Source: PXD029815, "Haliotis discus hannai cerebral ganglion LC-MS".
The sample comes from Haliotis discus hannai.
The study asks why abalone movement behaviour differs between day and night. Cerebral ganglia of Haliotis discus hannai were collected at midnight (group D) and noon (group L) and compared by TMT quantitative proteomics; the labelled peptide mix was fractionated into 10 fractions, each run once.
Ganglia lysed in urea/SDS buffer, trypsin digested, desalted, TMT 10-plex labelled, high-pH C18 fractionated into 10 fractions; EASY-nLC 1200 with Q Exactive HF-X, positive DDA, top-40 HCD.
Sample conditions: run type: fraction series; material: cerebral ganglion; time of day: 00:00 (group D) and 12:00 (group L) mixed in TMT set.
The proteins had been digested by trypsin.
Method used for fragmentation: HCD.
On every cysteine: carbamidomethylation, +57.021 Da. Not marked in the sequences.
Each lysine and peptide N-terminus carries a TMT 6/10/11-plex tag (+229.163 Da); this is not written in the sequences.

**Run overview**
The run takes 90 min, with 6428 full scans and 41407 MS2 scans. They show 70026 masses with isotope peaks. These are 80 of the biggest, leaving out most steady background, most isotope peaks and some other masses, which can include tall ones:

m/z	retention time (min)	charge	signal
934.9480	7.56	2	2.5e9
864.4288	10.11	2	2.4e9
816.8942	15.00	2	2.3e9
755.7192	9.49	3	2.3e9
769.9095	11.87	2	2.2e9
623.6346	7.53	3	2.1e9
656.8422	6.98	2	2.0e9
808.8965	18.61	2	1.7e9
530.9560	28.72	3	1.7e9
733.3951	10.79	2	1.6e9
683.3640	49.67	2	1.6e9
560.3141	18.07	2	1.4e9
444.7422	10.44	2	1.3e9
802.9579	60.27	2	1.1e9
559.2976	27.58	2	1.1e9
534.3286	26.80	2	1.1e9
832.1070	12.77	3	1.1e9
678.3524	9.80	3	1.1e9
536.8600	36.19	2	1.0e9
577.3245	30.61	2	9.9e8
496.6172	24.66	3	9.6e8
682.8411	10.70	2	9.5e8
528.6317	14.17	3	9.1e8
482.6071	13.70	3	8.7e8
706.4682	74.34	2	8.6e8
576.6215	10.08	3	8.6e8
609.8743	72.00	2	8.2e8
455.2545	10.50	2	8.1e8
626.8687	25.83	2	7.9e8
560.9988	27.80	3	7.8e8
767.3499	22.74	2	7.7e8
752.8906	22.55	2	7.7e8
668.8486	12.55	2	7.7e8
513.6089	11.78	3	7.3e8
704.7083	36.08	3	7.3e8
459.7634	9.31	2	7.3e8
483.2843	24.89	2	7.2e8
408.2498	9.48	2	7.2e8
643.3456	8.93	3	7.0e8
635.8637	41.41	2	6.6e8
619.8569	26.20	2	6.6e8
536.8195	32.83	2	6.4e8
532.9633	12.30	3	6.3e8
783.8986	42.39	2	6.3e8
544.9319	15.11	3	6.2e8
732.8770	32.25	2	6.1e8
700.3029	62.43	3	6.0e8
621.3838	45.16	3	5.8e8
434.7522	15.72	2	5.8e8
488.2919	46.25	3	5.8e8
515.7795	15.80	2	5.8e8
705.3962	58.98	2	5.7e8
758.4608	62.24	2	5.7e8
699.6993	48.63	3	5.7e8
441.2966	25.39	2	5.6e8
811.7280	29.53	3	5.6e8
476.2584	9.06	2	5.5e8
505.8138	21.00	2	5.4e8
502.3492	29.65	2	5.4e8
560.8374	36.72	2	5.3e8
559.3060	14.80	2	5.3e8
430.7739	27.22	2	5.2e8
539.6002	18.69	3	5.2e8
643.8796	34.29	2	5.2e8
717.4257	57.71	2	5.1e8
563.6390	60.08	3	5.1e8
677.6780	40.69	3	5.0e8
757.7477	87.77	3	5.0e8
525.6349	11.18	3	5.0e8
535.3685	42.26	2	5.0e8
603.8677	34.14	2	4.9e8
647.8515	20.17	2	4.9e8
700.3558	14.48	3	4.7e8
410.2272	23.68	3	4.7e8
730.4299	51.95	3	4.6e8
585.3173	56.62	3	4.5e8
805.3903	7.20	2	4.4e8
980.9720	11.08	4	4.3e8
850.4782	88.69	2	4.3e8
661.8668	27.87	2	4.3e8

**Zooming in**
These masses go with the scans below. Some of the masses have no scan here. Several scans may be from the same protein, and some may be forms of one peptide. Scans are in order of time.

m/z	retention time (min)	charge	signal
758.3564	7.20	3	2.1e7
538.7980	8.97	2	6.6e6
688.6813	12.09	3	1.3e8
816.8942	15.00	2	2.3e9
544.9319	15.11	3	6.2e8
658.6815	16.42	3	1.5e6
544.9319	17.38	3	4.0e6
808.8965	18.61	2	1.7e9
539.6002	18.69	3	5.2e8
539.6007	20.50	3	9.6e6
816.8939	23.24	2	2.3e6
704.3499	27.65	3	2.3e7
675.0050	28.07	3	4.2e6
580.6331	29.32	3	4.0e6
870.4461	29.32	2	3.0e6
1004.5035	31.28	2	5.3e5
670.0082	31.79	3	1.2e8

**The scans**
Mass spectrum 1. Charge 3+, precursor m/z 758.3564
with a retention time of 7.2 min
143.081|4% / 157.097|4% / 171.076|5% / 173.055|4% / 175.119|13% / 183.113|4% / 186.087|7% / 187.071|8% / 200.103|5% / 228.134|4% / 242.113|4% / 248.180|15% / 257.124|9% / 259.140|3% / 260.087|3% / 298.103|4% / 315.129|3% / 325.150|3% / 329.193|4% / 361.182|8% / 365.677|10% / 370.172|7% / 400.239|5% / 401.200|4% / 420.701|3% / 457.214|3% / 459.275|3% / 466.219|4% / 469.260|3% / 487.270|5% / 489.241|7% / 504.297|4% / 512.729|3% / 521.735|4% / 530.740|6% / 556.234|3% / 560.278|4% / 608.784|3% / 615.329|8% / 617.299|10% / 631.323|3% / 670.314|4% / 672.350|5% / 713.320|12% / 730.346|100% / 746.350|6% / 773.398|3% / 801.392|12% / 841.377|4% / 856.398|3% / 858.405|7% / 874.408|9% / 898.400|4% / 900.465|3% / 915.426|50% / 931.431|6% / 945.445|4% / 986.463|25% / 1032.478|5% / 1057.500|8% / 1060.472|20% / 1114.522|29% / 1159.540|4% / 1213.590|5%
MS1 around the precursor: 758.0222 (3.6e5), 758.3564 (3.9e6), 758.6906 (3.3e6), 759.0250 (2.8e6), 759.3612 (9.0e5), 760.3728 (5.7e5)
Best match: DGSP[Oxidation]GSQGEVGAAGQP[Oxidation]GAQGER [70%] or other [30%]
From: Type I collagen (A0A3G1ZIU1, Haliotis discus), if the peptide is right
Peak assignments: 143.08 internal AA, 157.10 internal VG, 171.08 internal P[Oxidation]G, 175.12 y(1), 186.09 internal QG, 187.07 internal GE, 200.10 internal AQ, 228.13 internal VGA, 242.11 internal QP[Oxidation], 257.12 internal AGQ, 315.13 internal QGE, 361.18 y(3), 365.68 y(7)^2, 370.17 internal AGQP[Oxidation], 420.70 y(8)-H2O^2, 489.24 y(4), 556.23 internal P[Oxidation]GAQGE, 560.28 y(5), 617.30 y(6), 713.32 y(7)-NH3, 730.35 y(7), 746.35 b(6), 841.38 y(8)-NH3, 856.40 b(7)-H2O, 858.41 y(8), 874.41 b(7), 898.40 y(9)-NH3, 915.43 y(9), 931.43 b(8), 986.46 y(10), 1032.48 a(9), 1057.50 y(11), 1060.47 b(9), 1114.52 y(12), 1159.54 b(10), 1213.59 y(13)

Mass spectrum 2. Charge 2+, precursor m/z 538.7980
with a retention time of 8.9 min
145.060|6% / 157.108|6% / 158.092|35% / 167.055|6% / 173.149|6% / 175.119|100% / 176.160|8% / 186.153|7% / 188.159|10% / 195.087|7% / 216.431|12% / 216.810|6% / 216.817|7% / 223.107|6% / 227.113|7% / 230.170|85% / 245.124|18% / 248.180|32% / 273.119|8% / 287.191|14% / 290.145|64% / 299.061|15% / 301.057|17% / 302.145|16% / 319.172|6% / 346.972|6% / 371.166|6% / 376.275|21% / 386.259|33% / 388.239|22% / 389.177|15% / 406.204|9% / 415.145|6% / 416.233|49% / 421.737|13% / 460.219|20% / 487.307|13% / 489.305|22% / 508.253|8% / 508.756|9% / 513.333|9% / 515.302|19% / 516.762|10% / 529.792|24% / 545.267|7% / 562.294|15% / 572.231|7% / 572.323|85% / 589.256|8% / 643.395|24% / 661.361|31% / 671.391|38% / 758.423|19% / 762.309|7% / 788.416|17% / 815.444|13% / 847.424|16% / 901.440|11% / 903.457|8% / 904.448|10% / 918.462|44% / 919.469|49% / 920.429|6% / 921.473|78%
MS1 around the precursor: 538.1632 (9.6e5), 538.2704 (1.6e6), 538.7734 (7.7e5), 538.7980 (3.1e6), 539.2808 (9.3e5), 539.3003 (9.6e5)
Best match: GEVGVSGSR [99%]
From: Type I collagen (A0A3G1ZIU1, Haliotis discus)
Peak assignments: 145.06 internal SG, 157.11 y(1)-H2O, 158.09 y(1)-NH3, 175.12 y(1), 230.17 cleaved tag, 245.12 y(2)-NH3, 287.19 b(1), 302.15 y(3)-NH3, 319.17 y(3), 388.24 a(2), 389.18 y(4)-NH3, 406.20 y(4), 416.23 b(2), 487.31 a(3), 515.30 b(3), 529.79 parent-H2O^2, 545.27 y(6)-NH3, 562.29 y(6), 572.32 b(4), 643.40 a(5), 661.36 y(7), 671.39 b(5), 758.42 b(6), 815.44 b(7)

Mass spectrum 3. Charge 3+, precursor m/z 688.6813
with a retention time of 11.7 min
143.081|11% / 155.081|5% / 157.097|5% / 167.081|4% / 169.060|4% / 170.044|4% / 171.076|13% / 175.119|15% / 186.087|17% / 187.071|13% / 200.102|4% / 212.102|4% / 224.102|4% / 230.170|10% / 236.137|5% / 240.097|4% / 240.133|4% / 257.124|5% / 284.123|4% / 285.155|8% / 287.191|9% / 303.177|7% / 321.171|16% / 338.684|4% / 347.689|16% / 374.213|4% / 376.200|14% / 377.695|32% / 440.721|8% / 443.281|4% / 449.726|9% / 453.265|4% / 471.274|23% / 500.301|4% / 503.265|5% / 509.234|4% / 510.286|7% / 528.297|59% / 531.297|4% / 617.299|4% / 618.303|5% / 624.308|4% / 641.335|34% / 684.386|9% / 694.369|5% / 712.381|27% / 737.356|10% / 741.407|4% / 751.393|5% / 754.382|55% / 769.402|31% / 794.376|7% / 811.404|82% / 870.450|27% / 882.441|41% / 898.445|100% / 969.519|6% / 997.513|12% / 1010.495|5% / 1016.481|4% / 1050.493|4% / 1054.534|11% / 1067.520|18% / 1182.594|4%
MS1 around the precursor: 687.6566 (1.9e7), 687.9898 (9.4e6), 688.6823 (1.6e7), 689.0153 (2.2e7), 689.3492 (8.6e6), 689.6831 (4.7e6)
Best match: GPSGPSGEVGQAGP[Oxidation]PGP[Oxidation]AGAR [70%] or other [30%]
From: Type I collagen (A0A3G1ZIU1, Haliotis discus), if the peptide is right
Peak assignments: 143.08 internal GP[Oxidation]-CO, 155.08 internal GP, 157.10 internal VG, 169.06 internal GE-H2O, 171.08 internal GP[Oxidation], 175.12 y(1), 186.09 internal GQ, 187.07 internal GE, 200.10 internal QA, 230.17 cleaved tag, 257.12 internal GQA, 285.16 internal VGQ, 287.19 b(1), 303.18 y(3), 321.17 y(7)^2, 374.21 y(4), 377.70 y(8)^2, 443.28 a(3), 453.27 b(3)-H2O, 471.27 b(3), 500.30 a(4), 509.23 internal P[Oxidation]PGP[Oxidation]AG, 510.29 b(4)-H2O, 528.30 b(4), 624.31 y(7)-NH3, 641.34 y(7), 684.39 a(6), 694.37 b(6)-H2O, 712.38 b(6), 737.36 y(8)-NH3, 741.41 a(7), 751.39 b(7)-H2O, 754.38 y(8), 769.40 b(7), 794.38 y(9)-NH3, 811.40 y(9), 870.45 a(8), 882.44 y(10), 898.45 b(8), 969.52 a(9), 997.51 b(9), 1010.50 y(11), 1050.49 y(12)-NH3, 1054.53 b(10), 1067.52 y(12), 1182.59 b(11)

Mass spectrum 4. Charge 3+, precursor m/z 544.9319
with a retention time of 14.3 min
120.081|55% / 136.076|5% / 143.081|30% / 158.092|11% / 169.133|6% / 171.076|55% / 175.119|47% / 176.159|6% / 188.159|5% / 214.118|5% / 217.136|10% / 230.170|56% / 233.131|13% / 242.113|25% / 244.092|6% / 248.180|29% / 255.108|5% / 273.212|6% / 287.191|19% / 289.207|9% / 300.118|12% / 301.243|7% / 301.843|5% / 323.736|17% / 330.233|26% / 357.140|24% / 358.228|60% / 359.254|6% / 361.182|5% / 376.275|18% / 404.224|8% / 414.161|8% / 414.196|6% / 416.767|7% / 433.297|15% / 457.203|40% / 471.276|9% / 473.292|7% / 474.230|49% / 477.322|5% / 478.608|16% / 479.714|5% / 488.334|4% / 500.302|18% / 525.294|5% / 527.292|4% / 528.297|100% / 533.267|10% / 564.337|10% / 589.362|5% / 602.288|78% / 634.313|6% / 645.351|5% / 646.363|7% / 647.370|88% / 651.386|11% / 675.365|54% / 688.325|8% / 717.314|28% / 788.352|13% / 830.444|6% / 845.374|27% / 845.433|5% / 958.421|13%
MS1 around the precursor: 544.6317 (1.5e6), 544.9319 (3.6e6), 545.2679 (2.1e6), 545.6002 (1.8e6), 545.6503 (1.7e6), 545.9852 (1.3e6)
Best match: GAP[Oxidation]GFP[Oxidation]GADGAP[Oxidation]GER [90%]
From: Type I collagen (A0A3G1ZIU1, Haliotis discus)
Peak assignments: 120.08 imm F, 143.08 internal P[Oxidation]G-CO, 158.09 y(1)-NH3, 171.08 internal P[Oxidation]G, 175.12 y(1), 230.17 cleaved tag, 242.11 internal AP[Oxidation]G, 244.09 internal GAD, 287.19 b(1), 300.12 internal P[Oxidation]GE, 330.23 a(2), 357.14 internal P[Oxidation]GAD, 358.23 b(2), 361.18 y(3), 414.16 internal P[Oxidation]GADG, 457.20 y(4)-NH3, 471.28 b(3), 474.23 y(4), 479.71 y(10)^2, 500.30 a(4), 528.30 b(4), 602.29 y(6), 647.37 a(5), 675.37 b(5), 717.31 y(7), 788.35 y(8), 845.37 y(9), 845.43 b(7), 958.42 y(10)

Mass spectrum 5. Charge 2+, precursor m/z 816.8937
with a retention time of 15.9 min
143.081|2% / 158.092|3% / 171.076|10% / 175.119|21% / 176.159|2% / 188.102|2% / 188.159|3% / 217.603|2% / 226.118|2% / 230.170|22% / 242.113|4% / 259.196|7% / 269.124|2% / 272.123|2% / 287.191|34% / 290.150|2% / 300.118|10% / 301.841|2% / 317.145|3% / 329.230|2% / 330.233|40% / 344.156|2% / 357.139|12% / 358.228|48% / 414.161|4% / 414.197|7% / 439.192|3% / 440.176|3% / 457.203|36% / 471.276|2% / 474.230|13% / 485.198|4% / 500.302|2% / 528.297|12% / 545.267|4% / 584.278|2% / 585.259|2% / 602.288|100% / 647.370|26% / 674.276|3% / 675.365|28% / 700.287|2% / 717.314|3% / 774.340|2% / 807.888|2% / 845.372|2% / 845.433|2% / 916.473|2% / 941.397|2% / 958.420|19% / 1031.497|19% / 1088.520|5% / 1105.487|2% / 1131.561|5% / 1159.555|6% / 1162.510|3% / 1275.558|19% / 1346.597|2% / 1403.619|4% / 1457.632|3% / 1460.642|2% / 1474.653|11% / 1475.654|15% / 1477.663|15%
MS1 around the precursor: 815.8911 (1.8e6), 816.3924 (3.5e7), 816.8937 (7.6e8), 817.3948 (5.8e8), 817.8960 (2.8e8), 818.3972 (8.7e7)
The same neutral mass as scan 4, in a different charge state, but 2 min later. Recurring here: that scan's b(5), b(7), y(1), y(4), y(6), y(7), y(9) and y(10).
Best match: GAP[Oxidation]GFP[Oxidation]GADGAP[Oxidation]GER [75%] or other [25%]
From: Type I collagen (A0A3G1ZIU1, Haliotis discus), if the peptide is right
Peak assignments: 143.08 internal P[Oxidation]G-CO, 158.09 y(1)-NH3, 171.08 internal P[Oxidation]G, 175.12 y(1), 230.17 cleaved tag, 242.11 internal AP[Oxidation]G, 259.20 a(1), 287.19 b(1), 300.12 internal P[Oxidation]GE, 330.23 a(2), 344.16 y(3)-NH3, 357.14 internal P[Oxidation]GAD, 358.23 b(2), 414.16 internal P[Oxidation]GADG, 457.20 y(4)-NH3, 471.28 b(3), 474.23 y(4), 485.20 internal P[Oxidation]GADGA, 500.30 a(4), 528.30 b(4), 545.27 y(5), 584.28 y(6)-H2O, 585.26 y(6)-NH3, 602.29 y(6), 647.37 a(5), 675.37 b(5), 700.29 y(7)-NH3, 717.31 y(7), 807.89 parent-H2O^2, 845.37 y(9), 845.43 b(7), 916.47 b(8), 941.40 y(10)-NH3, 958.42 y(10), 1031.50 b(9), 1088.52 b(10), 1105.49 y(11), 1131.56 a(11), 1159.56 b(11), 1162.51 y(12), 1275.56 y(13), 1346.60 y(14)

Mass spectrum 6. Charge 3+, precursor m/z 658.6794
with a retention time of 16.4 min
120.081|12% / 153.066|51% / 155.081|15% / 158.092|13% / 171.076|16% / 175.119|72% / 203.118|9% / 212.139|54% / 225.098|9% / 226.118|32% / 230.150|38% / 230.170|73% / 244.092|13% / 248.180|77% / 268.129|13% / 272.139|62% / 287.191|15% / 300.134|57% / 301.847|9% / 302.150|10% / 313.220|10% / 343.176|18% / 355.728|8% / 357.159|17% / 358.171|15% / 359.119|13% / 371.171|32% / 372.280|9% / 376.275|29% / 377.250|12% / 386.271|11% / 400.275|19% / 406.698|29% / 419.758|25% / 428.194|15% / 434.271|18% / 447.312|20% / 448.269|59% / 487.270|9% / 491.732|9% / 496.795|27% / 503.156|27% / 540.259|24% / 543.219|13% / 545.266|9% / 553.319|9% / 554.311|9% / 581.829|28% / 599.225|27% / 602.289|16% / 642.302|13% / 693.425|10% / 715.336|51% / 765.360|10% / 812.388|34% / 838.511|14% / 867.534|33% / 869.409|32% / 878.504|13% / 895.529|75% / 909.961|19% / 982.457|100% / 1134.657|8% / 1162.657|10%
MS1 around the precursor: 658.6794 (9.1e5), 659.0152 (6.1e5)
Best match: RGPLGAGGPP[Oxidation]GPP[Oxidation]GPSGER [90%]
From: Type I collagen (A0A3G1ZIU1, Haliotis discus)
Peak assignments: 155.08 internal GP, 158.09 y(1)-NH3, 171.08 internal P[Oxidation]G, 175.12 y(1), 230.17 cleaved tag, 268.13 internal GPP[Oxidation], 343.18 y(3)-H2O, 355.73 b(5)^2, 358.17 y(7)^2, 386.27 b(1), 406.70 y(8)^2, 419.76 b(7)^2, 448.27 b(8)^2, 491.73 y(10)^2, 496.80 b(9)^2, 540.26 y(11)^2, 545.27 y(5), 553.32 b(10)^2, 581.83 b(11)^2, 602.29 y(6), 693.43 b(5)-NH3, 715.34 y(7), 812.39 y(8), 838.51 b(7), 867.53 a(8), 869.41 y(9), 878.50 b(8)-NH3, 895.53 b(8), 982.46 y(10), 1134.66 a(11), 1162.66 b(11)

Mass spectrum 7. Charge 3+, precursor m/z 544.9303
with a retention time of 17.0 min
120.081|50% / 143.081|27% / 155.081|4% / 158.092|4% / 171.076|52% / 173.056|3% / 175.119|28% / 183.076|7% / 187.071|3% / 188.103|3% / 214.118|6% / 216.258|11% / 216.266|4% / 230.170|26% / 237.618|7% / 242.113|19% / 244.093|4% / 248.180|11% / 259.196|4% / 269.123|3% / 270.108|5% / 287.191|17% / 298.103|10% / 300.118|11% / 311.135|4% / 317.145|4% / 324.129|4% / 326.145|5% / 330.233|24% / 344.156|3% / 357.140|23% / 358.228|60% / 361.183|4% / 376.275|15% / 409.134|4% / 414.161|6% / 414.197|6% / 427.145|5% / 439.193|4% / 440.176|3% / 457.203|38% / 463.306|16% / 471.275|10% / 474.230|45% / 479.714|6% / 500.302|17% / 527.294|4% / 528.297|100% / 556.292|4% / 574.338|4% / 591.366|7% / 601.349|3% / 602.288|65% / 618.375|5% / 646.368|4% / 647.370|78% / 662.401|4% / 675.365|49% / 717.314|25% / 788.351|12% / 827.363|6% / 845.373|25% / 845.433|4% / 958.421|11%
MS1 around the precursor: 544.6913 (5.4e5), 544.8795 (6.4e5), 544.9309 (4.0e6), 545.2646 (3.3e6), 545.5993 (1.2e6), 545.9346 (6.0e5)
The same precursor as scan 4, but 3 min later. The peaks in common include scan 4's y(3), y(4), y(6), y(7), y(8), y(9), y(10) and y(10)^2.
Best match: GAP[Oxidation]GFP[Oxidation]GADGAP[Oxidation]GER [90%]
From: Type I collagen (A0A3G1ZIU1, Haliotis discus)
Peak assignments: 120.08 imm F, 143.08 internal P[Oxidation]G-CO, 158.09 y(1)-NH3, 171.08 internal P[Oxidation]G, 173.06 internal DG, 175.12 y(1), 187.07 internal AD, 230.17 cleaved tag, 237.62 y(4)^2, 242.11 internal AP[Oxidation]G, 244.09 internal GAD, 259.20 a(1), 287.19 b(1), 300.12 internal P[Oxidation]GE, 330.23 a(2), 344.16 y(3)-NH3, 357.14 internal P[Oxidation]GAD, 358.23 b(2), 361.18 y(3), 414.16 internal P[Oxidation]GADG, 457.20 y(4)-NH3, 471.28 b(3), 474.23 y(4), 479.71 y(10)^2, 500.30 a(4), 528.30 b(4), 602.29 y(6), 647.37 a(5), 675.37 b(5), 717.31 y(7), 788.35 y(8), 827.36 y(9)-H2O, 845.37 y(9), 845.43 b(7), 958.42 y(10)

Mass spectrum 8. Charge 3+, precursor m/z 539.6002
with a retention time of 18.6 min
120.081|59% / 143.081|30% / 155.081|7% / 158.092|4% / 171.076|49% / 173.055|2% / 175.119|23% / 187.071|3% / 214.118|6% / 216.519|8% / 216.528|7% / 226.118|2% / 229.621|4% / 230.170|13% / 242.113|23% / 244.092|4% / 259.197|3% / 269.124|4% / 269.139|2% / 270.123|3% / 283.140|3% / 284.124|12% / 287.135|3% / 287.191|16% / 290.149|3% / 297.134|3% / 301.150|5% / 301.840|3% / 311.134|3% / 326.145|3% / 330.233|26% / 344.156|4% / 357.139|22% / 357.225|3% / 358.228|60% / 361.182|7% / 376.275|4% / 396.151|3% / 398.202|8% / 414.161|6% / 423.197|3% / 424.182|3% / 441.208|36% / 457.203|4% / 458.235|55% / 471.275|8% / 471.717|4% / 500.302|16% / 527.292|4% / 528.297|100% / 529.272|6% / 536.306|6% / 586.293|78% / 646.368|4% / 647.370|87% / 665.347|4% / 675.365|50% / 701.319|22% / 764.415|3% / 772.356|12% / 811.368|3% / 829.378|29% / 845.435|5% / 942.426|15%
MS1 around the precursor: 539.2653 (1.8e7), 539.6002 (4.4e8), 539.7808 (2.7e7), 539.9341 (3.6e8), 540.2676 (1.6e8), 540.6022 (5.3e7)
Compared with scan 7, the neutral mass is about 15.99 Da lighter. The peaks in common include scan 7's b(1), b(2), b(3), b(4), b(5), b(7), y(1) and y(3). Shifted by that mass, divided by the ion's charge: that scan's y(4) to 458.24, y(4)^2 to 229.62, y(6) to 586.29, y(7) to 701.32, y(8) to 772.36.
Best match: GAP[Oxidation]GFP[Oxidation]GADGAPGER [75%] or other [25%]
From: Type I collagen (A0A3G1ZIU1, Haliotis discus), if the peptide is right
Peak assignments: 120.08 imm F, 143.08 internal P[Oxidation]G-CO, 155.08 internal PG, 158.09 y(1)-NH3, 171.08 internal P[Oxidation]G, 173.06 internal DG, 175.12 y(1), 187.07 internal AD, 226.12 internal GAP, 229.62 y(4)^2, 230.17 cleaved tag, 242.11 internal AP[Oxidation]G, 244.09 internal GAD, 259.20 a(1), 283.14 internal GAPG, 284.12 internal PGE, 287.14 y(2)-NH3, 287.19 b(1), 330.23 a(2), 344.16 y(3)-NH3, 357.14 internal P[Oxidation]GAD, 358.23 b(2), 361.18 y(3), 414.16 internal P[Oxidation]GADG, 441.21 y(4)-NH3, 458.24 y(4), 471.28 b(3), 471.72 y(10)^2, 500.30 a(4), 528.30 b(4), 529.27 y(5), 586.29 y(6), 647.37 a(5), 675.37 b(5), 701.32 y(7), 772.36 y(8), 811.37 y(9)-H2O, 829.38 y(9), 845.44 b(7), 942.43 y(10)

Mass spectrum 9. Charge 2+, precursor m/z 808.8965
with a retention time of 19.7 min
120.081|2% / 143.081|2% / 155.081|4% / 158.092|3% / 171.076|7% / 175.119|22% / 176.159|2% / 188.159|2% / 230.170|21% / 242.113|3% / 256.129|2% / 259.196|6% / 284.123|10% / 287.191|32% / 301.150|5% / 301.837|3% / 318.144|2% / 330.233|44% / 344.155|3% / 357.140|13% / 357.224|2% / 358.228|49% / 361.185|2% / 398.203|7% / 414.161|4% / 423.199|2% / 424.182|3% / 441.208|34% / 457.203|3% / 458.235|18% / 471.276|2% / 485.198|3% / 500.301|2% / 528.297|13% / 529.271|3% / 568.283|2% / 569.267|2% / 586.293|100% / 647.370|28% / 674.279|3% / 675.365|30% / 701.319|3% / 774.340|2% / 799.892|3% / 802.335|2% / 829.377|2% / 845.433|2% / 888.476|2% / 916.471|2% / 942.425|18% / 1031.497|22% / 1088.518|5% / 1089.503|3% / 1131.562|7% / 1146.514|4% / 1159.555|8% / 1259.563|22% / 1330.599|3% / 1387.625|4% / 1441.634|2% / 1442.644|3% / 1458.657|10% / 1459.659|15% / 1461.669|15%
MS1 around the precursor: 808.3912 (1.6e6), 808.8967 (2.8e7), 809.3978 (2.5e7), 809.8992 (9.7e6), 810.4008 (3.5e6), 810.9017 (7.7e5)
Compared with scan 7, the neutral mass is about 15.99 Da lighter. The peaks in common include scan 7's b(1), b(2), b(3), b(4), b(5), b(7), y(1) and y(3). Moved by the same mass: scan 7's y(4) to 458.24, y(6) to 586.29, y(7) to 701.32, y(9) to 829.38, y(10) to 942.43.
Best match: GAP[Oxidation]GFP[Oxidation]GADGAPGER [75%] or other [25%]
From: Type I collagen (A0A3G1ZIU1, Haliotis discus), if the peptide is right
Peak assignments: 120.08 imm F, 143.08 internal P[Oxidation]G-CO, 155.08 internal PG, 158.09 y(1)-NH3, 171.08 internal P[Oxidation]G, 175.12 y(1), 230.17 cleaved tag, 242.11 internal AP[Oxidation]G, 259.20 a(1), 284.12 internal PGE, 287.19 b(1), 318.14 internal P[Oxidation]GF, 330.23 a(2), 344.16 y(3)-NH3, 357.14 internal P[Oxidation]GAD, 358.23 b(2), 361.19 y(3), 414.16 internal P[Oxidation]GADG, 441.21 y(4)-NH3, 458.24 y(4), 471.28 b(3), 485.20 internal P[Oxidation]GADGA, 500.30 a(4), 528.30 b(4), 529.27 y(5), 568.28 y(6)-H2O, 569.27 y(6)-NH3, 586.29 y(6), 647.37 a(5), 675.37 b(5), 701.32 y(7), 799.89 parent-H2O^2, 829.38 y(9), 845.43 b(7), 888.48 a(8), 916.47 b(8), 942.43 y(10), 1031.50 b(9), 1088.52 b(10), 1089.50 y(11), 1131.56 a(11), 1146.51 y(12), 1159.56 b(11), 1259.56 y(13), 1330.60 y(14)

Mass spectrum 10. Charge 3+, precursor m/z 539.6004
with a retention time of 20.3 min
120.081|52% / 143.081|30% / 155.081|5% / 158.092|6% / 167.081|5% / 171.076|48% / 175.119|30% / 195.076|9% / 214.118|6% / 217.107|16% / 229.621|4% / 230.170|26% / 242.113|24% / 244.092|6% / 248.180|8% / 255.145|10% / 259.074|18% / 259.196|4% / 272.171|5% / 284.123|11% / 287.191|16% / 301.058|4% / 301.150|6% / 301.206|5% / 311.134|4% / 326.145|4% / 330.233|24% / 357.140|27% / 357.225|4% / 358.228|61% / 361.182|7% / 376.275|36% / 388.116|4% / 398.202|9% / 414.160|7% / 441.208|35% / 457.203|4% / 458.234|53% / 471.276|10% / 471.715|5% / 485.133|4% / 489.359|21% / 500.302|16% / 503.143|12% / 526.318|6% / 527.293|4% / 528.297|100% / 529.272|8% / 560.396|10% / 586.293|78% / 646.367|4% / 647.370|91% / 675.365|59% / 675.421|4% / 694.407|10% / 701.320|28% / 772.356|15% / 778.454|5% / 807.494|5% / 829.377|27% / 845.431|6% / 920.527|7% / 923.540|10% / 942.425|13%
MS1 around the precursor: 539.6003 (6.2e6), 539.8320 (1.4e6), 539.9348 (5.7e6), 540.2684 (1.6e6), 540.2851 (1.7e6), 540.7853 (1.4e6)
Against scan 7, the neutral mass is about 15.99 Da lighter. Recurring here: scan 7's b(1), b(2), b(3), b(4), b(5), b(7), y(1) and y(3). Shifted by that mass, divided by the ion's charge: that scan's y(4) to 458.23, y(4)^2 to 229.62, y(6) to 586.29, y(7) to 701.32, y(8) to 772.36.
Best match: GAP[Oxidation]GFP[Oxidation]GADGAPGER [90%]
From: Type I collagen (A0A3G1ZIU1, Haliotis discus)
Peak assignments: 120.08 imm F, 143.08 internal P[Oxidation]G-CO, 155.08 internal PG, 158.09 y(1)-NH3, 171.08 internal P[Oxidation]G, 175.12 y(1), 229.62 y(4)^2, 230.17 cleaved tag, 242.11 internal AP[Oxidation]G, 244.09 internal GAD, 259.20 a(1), 284.12 internal PGE, 287.19 b(1), 330.23 a(2), 357.14 internal P[Oxidation]GAD, 358.23 b(2), 361.18 y(3), 414.16 internal P[Oxidation]GADG, 441.21 y(4)-NH3, 458.23 y(4), 471.28 b(3), 471.72 y(10)^2, 500.30 a(4), 528.30 b(4), 529.27 y(5), 586.29 y(6), 647.37 a(5), 675.37 b(5), 701.32 y(7), 772.36 y(8), 829.38 y(9), 845.43 b(7), 942.43 y(10)

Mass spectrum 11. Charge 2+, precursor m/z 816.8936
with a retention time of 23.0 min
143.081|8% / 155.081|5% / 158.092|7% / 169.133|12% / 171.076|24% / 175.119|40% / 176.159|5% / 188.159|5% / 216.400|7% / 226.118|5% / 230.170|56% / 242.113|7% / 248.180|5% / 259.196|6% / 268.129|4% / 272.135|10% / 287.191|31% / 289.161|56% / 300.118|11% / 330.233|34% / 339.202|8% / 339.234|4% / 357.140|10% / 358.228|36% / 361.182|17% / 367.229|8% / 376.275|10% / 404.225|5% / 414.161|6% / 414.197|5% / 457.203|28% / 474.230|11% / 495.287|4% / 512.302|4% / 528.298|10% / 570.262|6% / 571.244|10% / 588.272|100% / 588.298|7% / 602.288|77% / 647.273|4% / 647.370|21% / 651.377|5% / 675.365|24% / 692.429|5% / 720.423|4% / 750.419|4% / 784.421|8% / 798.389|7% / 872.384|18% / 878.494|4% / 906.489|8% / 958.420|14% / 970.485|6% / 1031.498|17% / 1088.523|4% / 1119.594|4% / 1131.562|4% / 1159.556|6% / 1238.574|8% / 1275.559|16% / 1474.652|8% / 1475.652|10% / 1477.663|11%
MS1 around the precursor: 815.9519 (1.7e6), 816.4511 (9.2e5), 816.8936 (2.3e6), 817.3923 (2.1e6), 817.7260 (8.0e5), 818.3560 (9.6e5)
Same neutral mass as scan 4, at another charge, but 9 min later. The peaks in common include scan 4's b(2), b(4), b(5), y(1), y(3), y(4), y(6) and y(10).
Best match: GAP[Oxidation]GFP[Oxidation]GADGAP[Oxidation]GER [75%] or other [25%]
From: Type I collagen (A0A3G1ZIU1, Haliotis discus), if the peptide is right
Peak assignments: 143.08 internal P[Oxidation]G-CO, 158.09 y(1)-NH3, 171.08 internal P[Oxidation]G, 175.12 y(1), 230.17 cleaved tag, 242.11 internal AP[Oxidation]G, 259.20 a(1), 287.19 b(1), 300.12 internal P[Oxidation]GE, 330.23 a(2), 357.14 internal P[Oxidation]GAD, 358.23 b(2), 361.18 y(3), 414.16 internal P[Oxidation]GADG, 457.20 y(4)-NH3, 474.23 y(4), 528.30 b(4), 602.29 y(6), 647.37 a(5), 675.37 b(5), 958.42 y(10), 1031.50 b(9), 1088.52 b(10), 1131.56 a(11), 1159.56 b(11), 1275.56 y(13)

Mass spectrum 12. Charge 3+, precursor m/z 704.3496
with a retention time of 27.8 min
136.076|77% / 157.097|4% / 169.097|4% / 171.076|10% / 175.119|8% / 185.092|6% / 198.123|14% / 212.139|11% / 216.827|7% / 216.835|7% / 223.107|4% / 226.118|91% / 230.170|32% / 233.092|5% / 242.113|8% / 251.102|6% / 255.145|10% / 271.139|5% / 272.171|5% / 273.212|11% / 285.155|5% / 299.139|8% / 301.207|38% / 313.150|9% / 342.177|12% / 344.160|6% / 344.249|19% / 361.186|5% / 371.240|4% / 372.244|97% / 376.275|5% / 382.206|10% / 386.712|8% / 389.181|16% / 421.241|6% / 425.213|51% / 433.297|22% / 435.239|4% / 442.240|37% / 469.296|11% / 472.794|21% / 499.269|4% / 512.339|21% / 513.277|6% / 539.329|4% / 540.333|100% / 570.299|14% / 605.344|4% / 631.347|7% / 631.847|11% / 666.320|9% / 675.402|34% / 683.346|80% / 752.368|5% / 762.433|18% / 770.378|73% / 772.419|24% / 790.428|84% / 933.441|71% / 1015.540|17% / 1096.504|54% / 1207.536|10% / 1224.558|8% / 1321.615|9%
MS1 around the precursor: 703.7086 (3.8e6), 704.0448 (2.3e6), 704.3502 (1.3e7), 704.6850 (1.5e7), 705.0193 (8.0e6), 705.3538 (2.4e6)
Best match: AAPAYSPQYYSP[Oxidation]GAP[Oxidation]GPR [75%] or other [25%]
From: Type I collagen (A0A3G1ZIU1, Haliotis discus), if the peptide is right
Peak assignments: 136.08 imm Y, 157.10 internal SP-CO, 169.10 internal AP, 171.08 internal P[Oxidation]G, 175.12 y(1), 185.09 internal SP, 198.12 internal PQ-CO, 223.11 internal YS-CO, 226.12 internal PQ, 230.17 cleaved tag, 233.09 internal YS-H2O, 242.11 internal P[Oxidation]GA, 251.10 internal YS, 255.15 y(2)-NH3, 272.17 y(2), 273.21 a(1), 301.21 b(1), 313.15 internal SPQ, 342.18 y(7)^2, 344.25 a(2), 372.24 b(2), 389.18 internal PQY, 425.21 y(4)-NH3, 442.24 y(4), 469.30 b(3), 512.34 a(4), 513.28 y(5), 540.33 b(4), 570.30 y(6), 666.32 y(7)-NH3, 683.35 y(7), 752.37 y(8)-H2O, 762.43 a(6), 770.38 y(8), 772.42 b(6)-H2O, 790.43 b(6), 933.44 y(9), 1015.54 b(8), 1096.50 y(10), 1207.54 y(11)-NH3, 1224.56 y(11), 1321.62 y(12)

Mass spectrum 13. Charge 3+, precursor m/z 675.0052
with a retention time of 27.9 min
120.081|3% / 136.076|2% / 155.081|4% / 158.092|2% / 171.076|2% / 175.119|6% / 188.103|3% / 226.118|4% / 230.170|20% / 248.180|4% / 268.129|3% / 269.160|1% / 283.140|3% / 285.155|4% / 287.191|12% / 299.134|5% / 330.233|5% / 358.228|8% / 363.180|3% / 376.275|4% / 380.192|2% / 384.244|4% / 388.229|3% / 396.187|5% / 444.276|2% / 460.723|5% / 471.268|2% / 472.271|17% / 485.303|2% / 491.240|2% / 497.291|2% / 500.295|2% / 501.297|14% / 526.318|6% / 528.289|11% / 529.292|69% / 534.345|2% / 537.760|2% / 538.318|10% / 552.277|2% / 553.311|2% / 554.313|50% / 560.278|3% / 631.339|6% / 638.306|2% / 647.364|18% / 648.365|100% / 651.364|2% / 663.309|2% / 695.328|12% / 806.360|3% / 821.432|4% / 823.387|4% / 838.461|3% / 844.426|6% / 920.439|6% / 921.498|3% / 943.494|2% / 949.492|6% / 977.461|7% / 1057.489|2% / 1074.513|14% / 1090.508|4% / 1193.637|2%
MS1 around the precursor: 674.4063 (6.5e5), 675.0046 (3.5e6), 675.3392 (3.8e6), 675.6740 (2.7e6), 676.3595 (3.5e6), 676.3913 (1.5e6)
Best match: unassigned

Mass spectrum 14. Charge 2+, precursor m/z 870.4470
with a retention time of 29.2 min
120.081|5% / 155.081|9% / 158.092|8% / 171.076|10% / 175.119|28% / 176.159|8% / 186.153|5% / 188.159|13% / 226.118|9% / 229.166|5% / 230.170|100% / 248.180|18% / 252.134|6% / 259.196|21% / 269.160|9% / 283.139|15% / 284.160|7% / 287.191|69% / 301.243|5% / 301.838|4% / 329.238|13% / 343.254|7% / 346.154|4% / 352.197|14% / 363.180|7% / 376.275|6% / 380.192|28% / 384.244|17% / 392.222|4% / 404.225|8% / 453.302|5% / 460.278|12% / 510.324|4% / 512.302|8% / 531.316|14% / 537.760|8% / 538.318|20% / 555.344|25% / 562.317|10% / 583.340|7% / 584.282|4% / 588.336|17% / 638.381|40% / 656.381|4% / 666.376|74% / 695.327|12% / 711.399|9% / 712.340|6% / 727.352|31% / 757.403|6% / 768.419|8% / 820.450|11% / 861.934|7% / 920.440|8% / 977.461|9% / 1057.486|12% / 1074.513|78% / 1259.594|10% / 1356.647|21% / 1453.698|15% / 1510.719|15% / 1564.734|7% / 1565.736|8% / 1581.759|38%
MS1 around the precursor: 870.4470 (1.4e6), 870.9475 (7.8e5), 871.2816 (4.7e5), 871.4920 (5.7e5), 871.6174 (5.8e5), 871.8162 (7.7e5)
Best match: GPPGQPGPQGFQGMR [99%]
From: Type I collagen (A0A3G1ZIU1, Haliotis discus)
Peak assignments: 120.08 imm F, 155.08 internal PG, 158.09 y(1)-NH3, 175.12 y(1), 226.12 internal QP, 230.17 cleaved tag, 252.13 internal PPG, 259.20 a(1), 283.14 internal PGQ, 287.19 b(1), 346.15 y(3)-NH3, 363.18 y(3), 380.19 internal PPGQ, 384.24 b(2), 453.30 a(3), 510.32 a(4), 537.76 y(10)^2, 538.32 b(4), 584.28 internal PGPQGF, 638.38 a(5), 666.38 b(5), 695.33 y(6), 727.35 y(14)^2, 820.45 b(7), 861.93 parent-NH3^2, 920.44 y(8), 977.46 y(9), 1057.49 y(10)-NH3, 1074.51 y(10), 1259.59 y(12), 1356.65 y(13), 1453.70 y(14)

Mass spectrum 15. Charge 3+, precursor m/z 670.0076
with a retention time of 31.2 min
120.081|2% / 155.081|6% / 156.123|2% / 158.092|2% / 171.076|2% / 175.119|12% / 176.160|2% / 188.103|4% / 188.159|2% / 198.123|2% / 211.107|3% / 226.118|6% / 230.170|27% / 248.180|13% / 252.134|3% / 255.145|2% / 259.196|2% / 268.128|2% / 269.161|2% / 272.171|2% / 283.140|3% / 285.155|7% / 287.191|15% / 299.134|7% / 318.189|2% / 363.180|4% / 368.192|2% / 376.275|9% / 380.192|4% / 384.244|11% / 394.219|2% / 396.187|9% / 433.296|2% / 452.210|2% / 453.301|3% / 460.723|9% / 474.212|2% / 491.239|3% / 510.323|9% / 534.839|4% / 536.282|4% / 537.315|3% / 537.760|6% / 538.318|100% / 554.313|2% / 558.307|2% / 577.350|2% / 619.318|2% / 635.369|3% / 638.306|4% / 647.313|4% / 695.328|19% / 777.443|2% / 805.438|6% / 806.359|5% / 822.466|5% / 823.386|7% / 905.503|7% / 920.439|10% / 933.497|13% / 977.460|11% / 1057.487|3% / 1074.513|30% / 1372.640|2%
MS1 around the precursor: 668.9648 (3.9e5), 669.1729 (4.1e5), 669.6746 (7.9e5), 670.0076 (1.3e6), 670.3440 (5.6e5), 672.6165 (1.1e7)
Best match: GPPGPP[Oxidation]GQPGPQGFQGMR isolated at M+1 [70%] or other [30%]
From: Type I collagen (A0A3G1ZIU1, Haliotis discus), if the peptide is right
Peak assignments: 120.08 imm F, 155.08 internal PG, 158.09 y(1)-NH3, 171.08 internal P[Oxidation]G, 175.12 y(1), 198.12 internal QP-CO, 211.11 internal PP[Oxidation], 226.12 internal QP, 230.17 cleaved tag, 252.13 internal PPG, 259.20 a(1), 268.13 internal GPP[Oxidation], 283.14 internal GQP, 287.19 b(1), 299.13 internal P[Oxidation]GQ, 363.18 y(3), 380.19 internal QPGP, 384.24 b(2), 396.19 internal PP[Oxidation]GQ, 452.21 y(8)-NH3^2, 453.30 a(3), 460.72 y(8)^2, 474.21 y(4)-NH3, 491.24 y(4), 510.32 a(4), 537.76 y(10)^2, 538.32 b(4), 635.37 b(5), 638.31 y(5), 695.33 y(6), 777.44 a(7), 805.44 b(7), 806.36 y(7)-NH3, 823.39 y(7), 905.50 a(8), 920.44 y(8), 933.50 b(8), 977.46 y(9), 1057.49 y(10)-NH3, 1074.51 y(10), 1372.64 y(13)

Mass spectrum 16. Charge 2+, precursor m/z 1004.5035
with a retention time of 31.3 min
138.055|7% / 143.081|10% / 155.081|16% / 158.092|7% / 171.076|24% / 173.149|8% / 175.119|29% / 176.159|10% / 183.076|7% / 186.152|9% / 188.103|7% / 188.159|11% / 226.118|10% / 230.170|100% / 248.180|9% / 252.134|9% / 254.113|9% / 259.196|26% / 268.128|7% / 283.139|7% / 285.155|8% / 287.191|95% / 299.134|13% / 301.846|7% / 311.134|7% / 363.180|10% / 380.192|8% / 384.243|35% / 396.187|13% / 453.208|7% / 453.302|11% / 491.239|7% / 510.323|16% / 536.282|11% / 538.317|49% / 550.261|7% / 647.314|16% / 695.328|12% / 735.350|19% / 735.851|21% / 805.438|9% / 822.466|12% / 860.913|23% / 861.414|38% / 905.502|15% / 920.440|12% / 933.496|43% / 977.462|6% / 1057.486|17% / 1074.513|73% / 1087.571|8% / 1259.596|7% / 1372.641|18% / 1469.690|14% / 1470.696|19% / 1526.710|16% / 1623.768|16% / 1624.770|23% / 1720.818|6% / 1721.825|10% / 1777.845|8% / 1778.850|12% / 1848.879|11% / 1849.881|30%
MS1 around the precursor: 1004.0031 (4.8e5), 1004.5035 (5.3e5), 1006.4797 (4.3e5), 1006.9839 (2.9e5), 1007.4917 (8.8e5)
Best match: GPPGPP[Oxidation]GQPGPQGFQGMR isolated at M+1 [65%] or other [35%]
From: Type I collagen (A0A3G1ZIU1, Haliotis discus), if the peptide is right
Peak assignments: 143.08 internal P[Oxidation]G-CO, 155.08 internal PG, 158.09 y(1)-NH3, 171.08 internal P[Oxidation]G, 175.12 y(1), 226.12 internal QP, 230.17 cleaved tag, 252.13 internal PPG, 259.20 a(1), 268.13 internal GPP[Oxidation], 283.14 internal GQP, 287.19 b(1), 299.13 internal P[Oxidation]GQ, 363.18 y(3), 380.19 internal QPGP, 384.24 b(2), 396.19 internal PP[Oxidation]GQ, 453.21 internal P[Oxidation]GQPG, 453.30 a(3), 491.24 y(4), 510.32 a(4), 538.32 b(4), 550.26 internal PGPP[Oxidation]GQ, 695.33 y(6), 735.35 y(14)^2, 735.85 y(14)^2 isotope, 805.44 b(7), 860.91 y(17)^2, 861.41 y(17)^2 isotope, 905.50 a(8), 920.44 y(8), 933.50 b(8), 977.46 y(9), 1057.49 y(10)-NH3, 1074.51 y(10), 1087.57 b(10), 1259.60 y(12), 1372.64 y(13), 1469.69 y(14), 1470.70 y(14) isotope, 1526.71 y(15), 1623.77 y(16), 1624.77 y(16) isotope, 1720.82 y(17), 1721.83 y(17) isotope

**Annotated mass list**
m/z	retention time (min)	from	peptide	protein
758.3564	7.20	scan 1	DGSP[Oxidation]GSQGEVGAAGQP[Oxidation]GAQGER (uncertain)	Type I collagen (A0A3G1ZIU1), if the peptide is right
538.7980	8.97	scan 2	GEVGVSGSR	Type I collagen (A0A3G1ZIU1)
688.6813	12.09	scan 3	GPSGPSGEVGQAGP[Oxidation]PGP[Oxidation]AGAR (uncertain)	Type I collagen (A0A3G1ZIU1), if the peptide is right
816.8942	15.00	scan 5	GAP[Oxidation]GFP[Oxidation]GADGAP[Oxidation]GER (uncertain)	Type I collagen (A0A3G1ZIU1), if the peptide is right
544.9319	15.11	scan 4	GAP[Oxidation]GFP[Oxidation]GADGAP[Oxidation]GER	Type I collagen (A0A3G1ZIU1)
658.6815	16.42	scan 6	RGPLGAGGPP[Oxidation]GPP[Oxidation]GPSGER	Type I collagen (A0A3G1ZIU1)
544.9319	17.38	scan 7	GAP[Oxidation]GFP[Oxidation]GADGAP[Oxidation]GER	Type I collagen (A0A3G1ZIU1)
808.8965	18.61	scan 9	GAP[Oxidation]GFP[Oxidation]GADGAPGER (uncertain)	Type I collagen (A0A3G1ZIU1), if the peptide is right
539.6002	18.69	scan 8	GAP[Oxidation]GFP[Oxidation]GADGAPGER (uncertain)	Type I collagen (A0A3G1ZIU1), if the peptide is right
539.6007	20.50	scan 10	GAP[Oxidation]GFP[Oxidation]GADGAPGER	Type I collagen (A0A3G1ZIU1)
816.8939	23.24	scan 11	GAP[Oxidation]GFP[Oxidation]GADGAP[Oxidation]GER (uncertain)	Type I collagen (A0A3G1ZIU1), if the peptide is right
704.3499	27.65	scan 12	AAPAYSPQYYSP[Oxidation]GAP[Oxidation]GPR (uncertain)	Type I collagen (A0A3G1ZIU1), if the peptide is right
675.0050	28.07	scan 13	no label	-
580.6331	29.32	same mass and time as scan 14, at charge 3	GPPGQPGPQGFQGMR	Type I collagen (A0A3G1ZIU1)
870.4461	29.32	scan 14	GPPGQPGPQGFQGMR	Type I collagen (A0A3G1ZIU1)
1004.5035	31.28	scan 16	GPPGPP[Oxidation]GQPGPQGFQGMR isolated at M+1 (uncertain)	Type I collagen (A0A3G1ZIU1), if the peptide is right
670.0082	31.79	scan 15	GPPGPP[Oxidation]GQPGPQGFQGMR isolated at M+1 (uncertain)	Type I collagen (A0A3G1ZIU1), if the peptide is right

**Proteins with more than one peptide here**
- Scans 2, 4, 6, 7, 10 and 14: 4 peptides of Type I collagen (A0A3G1ZIU1, Haliotis discus). These scans cover residues 127-141, 405-423, 475-489 and 619-627 of its 1378 residues. Scans 1, 3, 5, 8, 9, 11, 12, 15 and 16 may belong here too.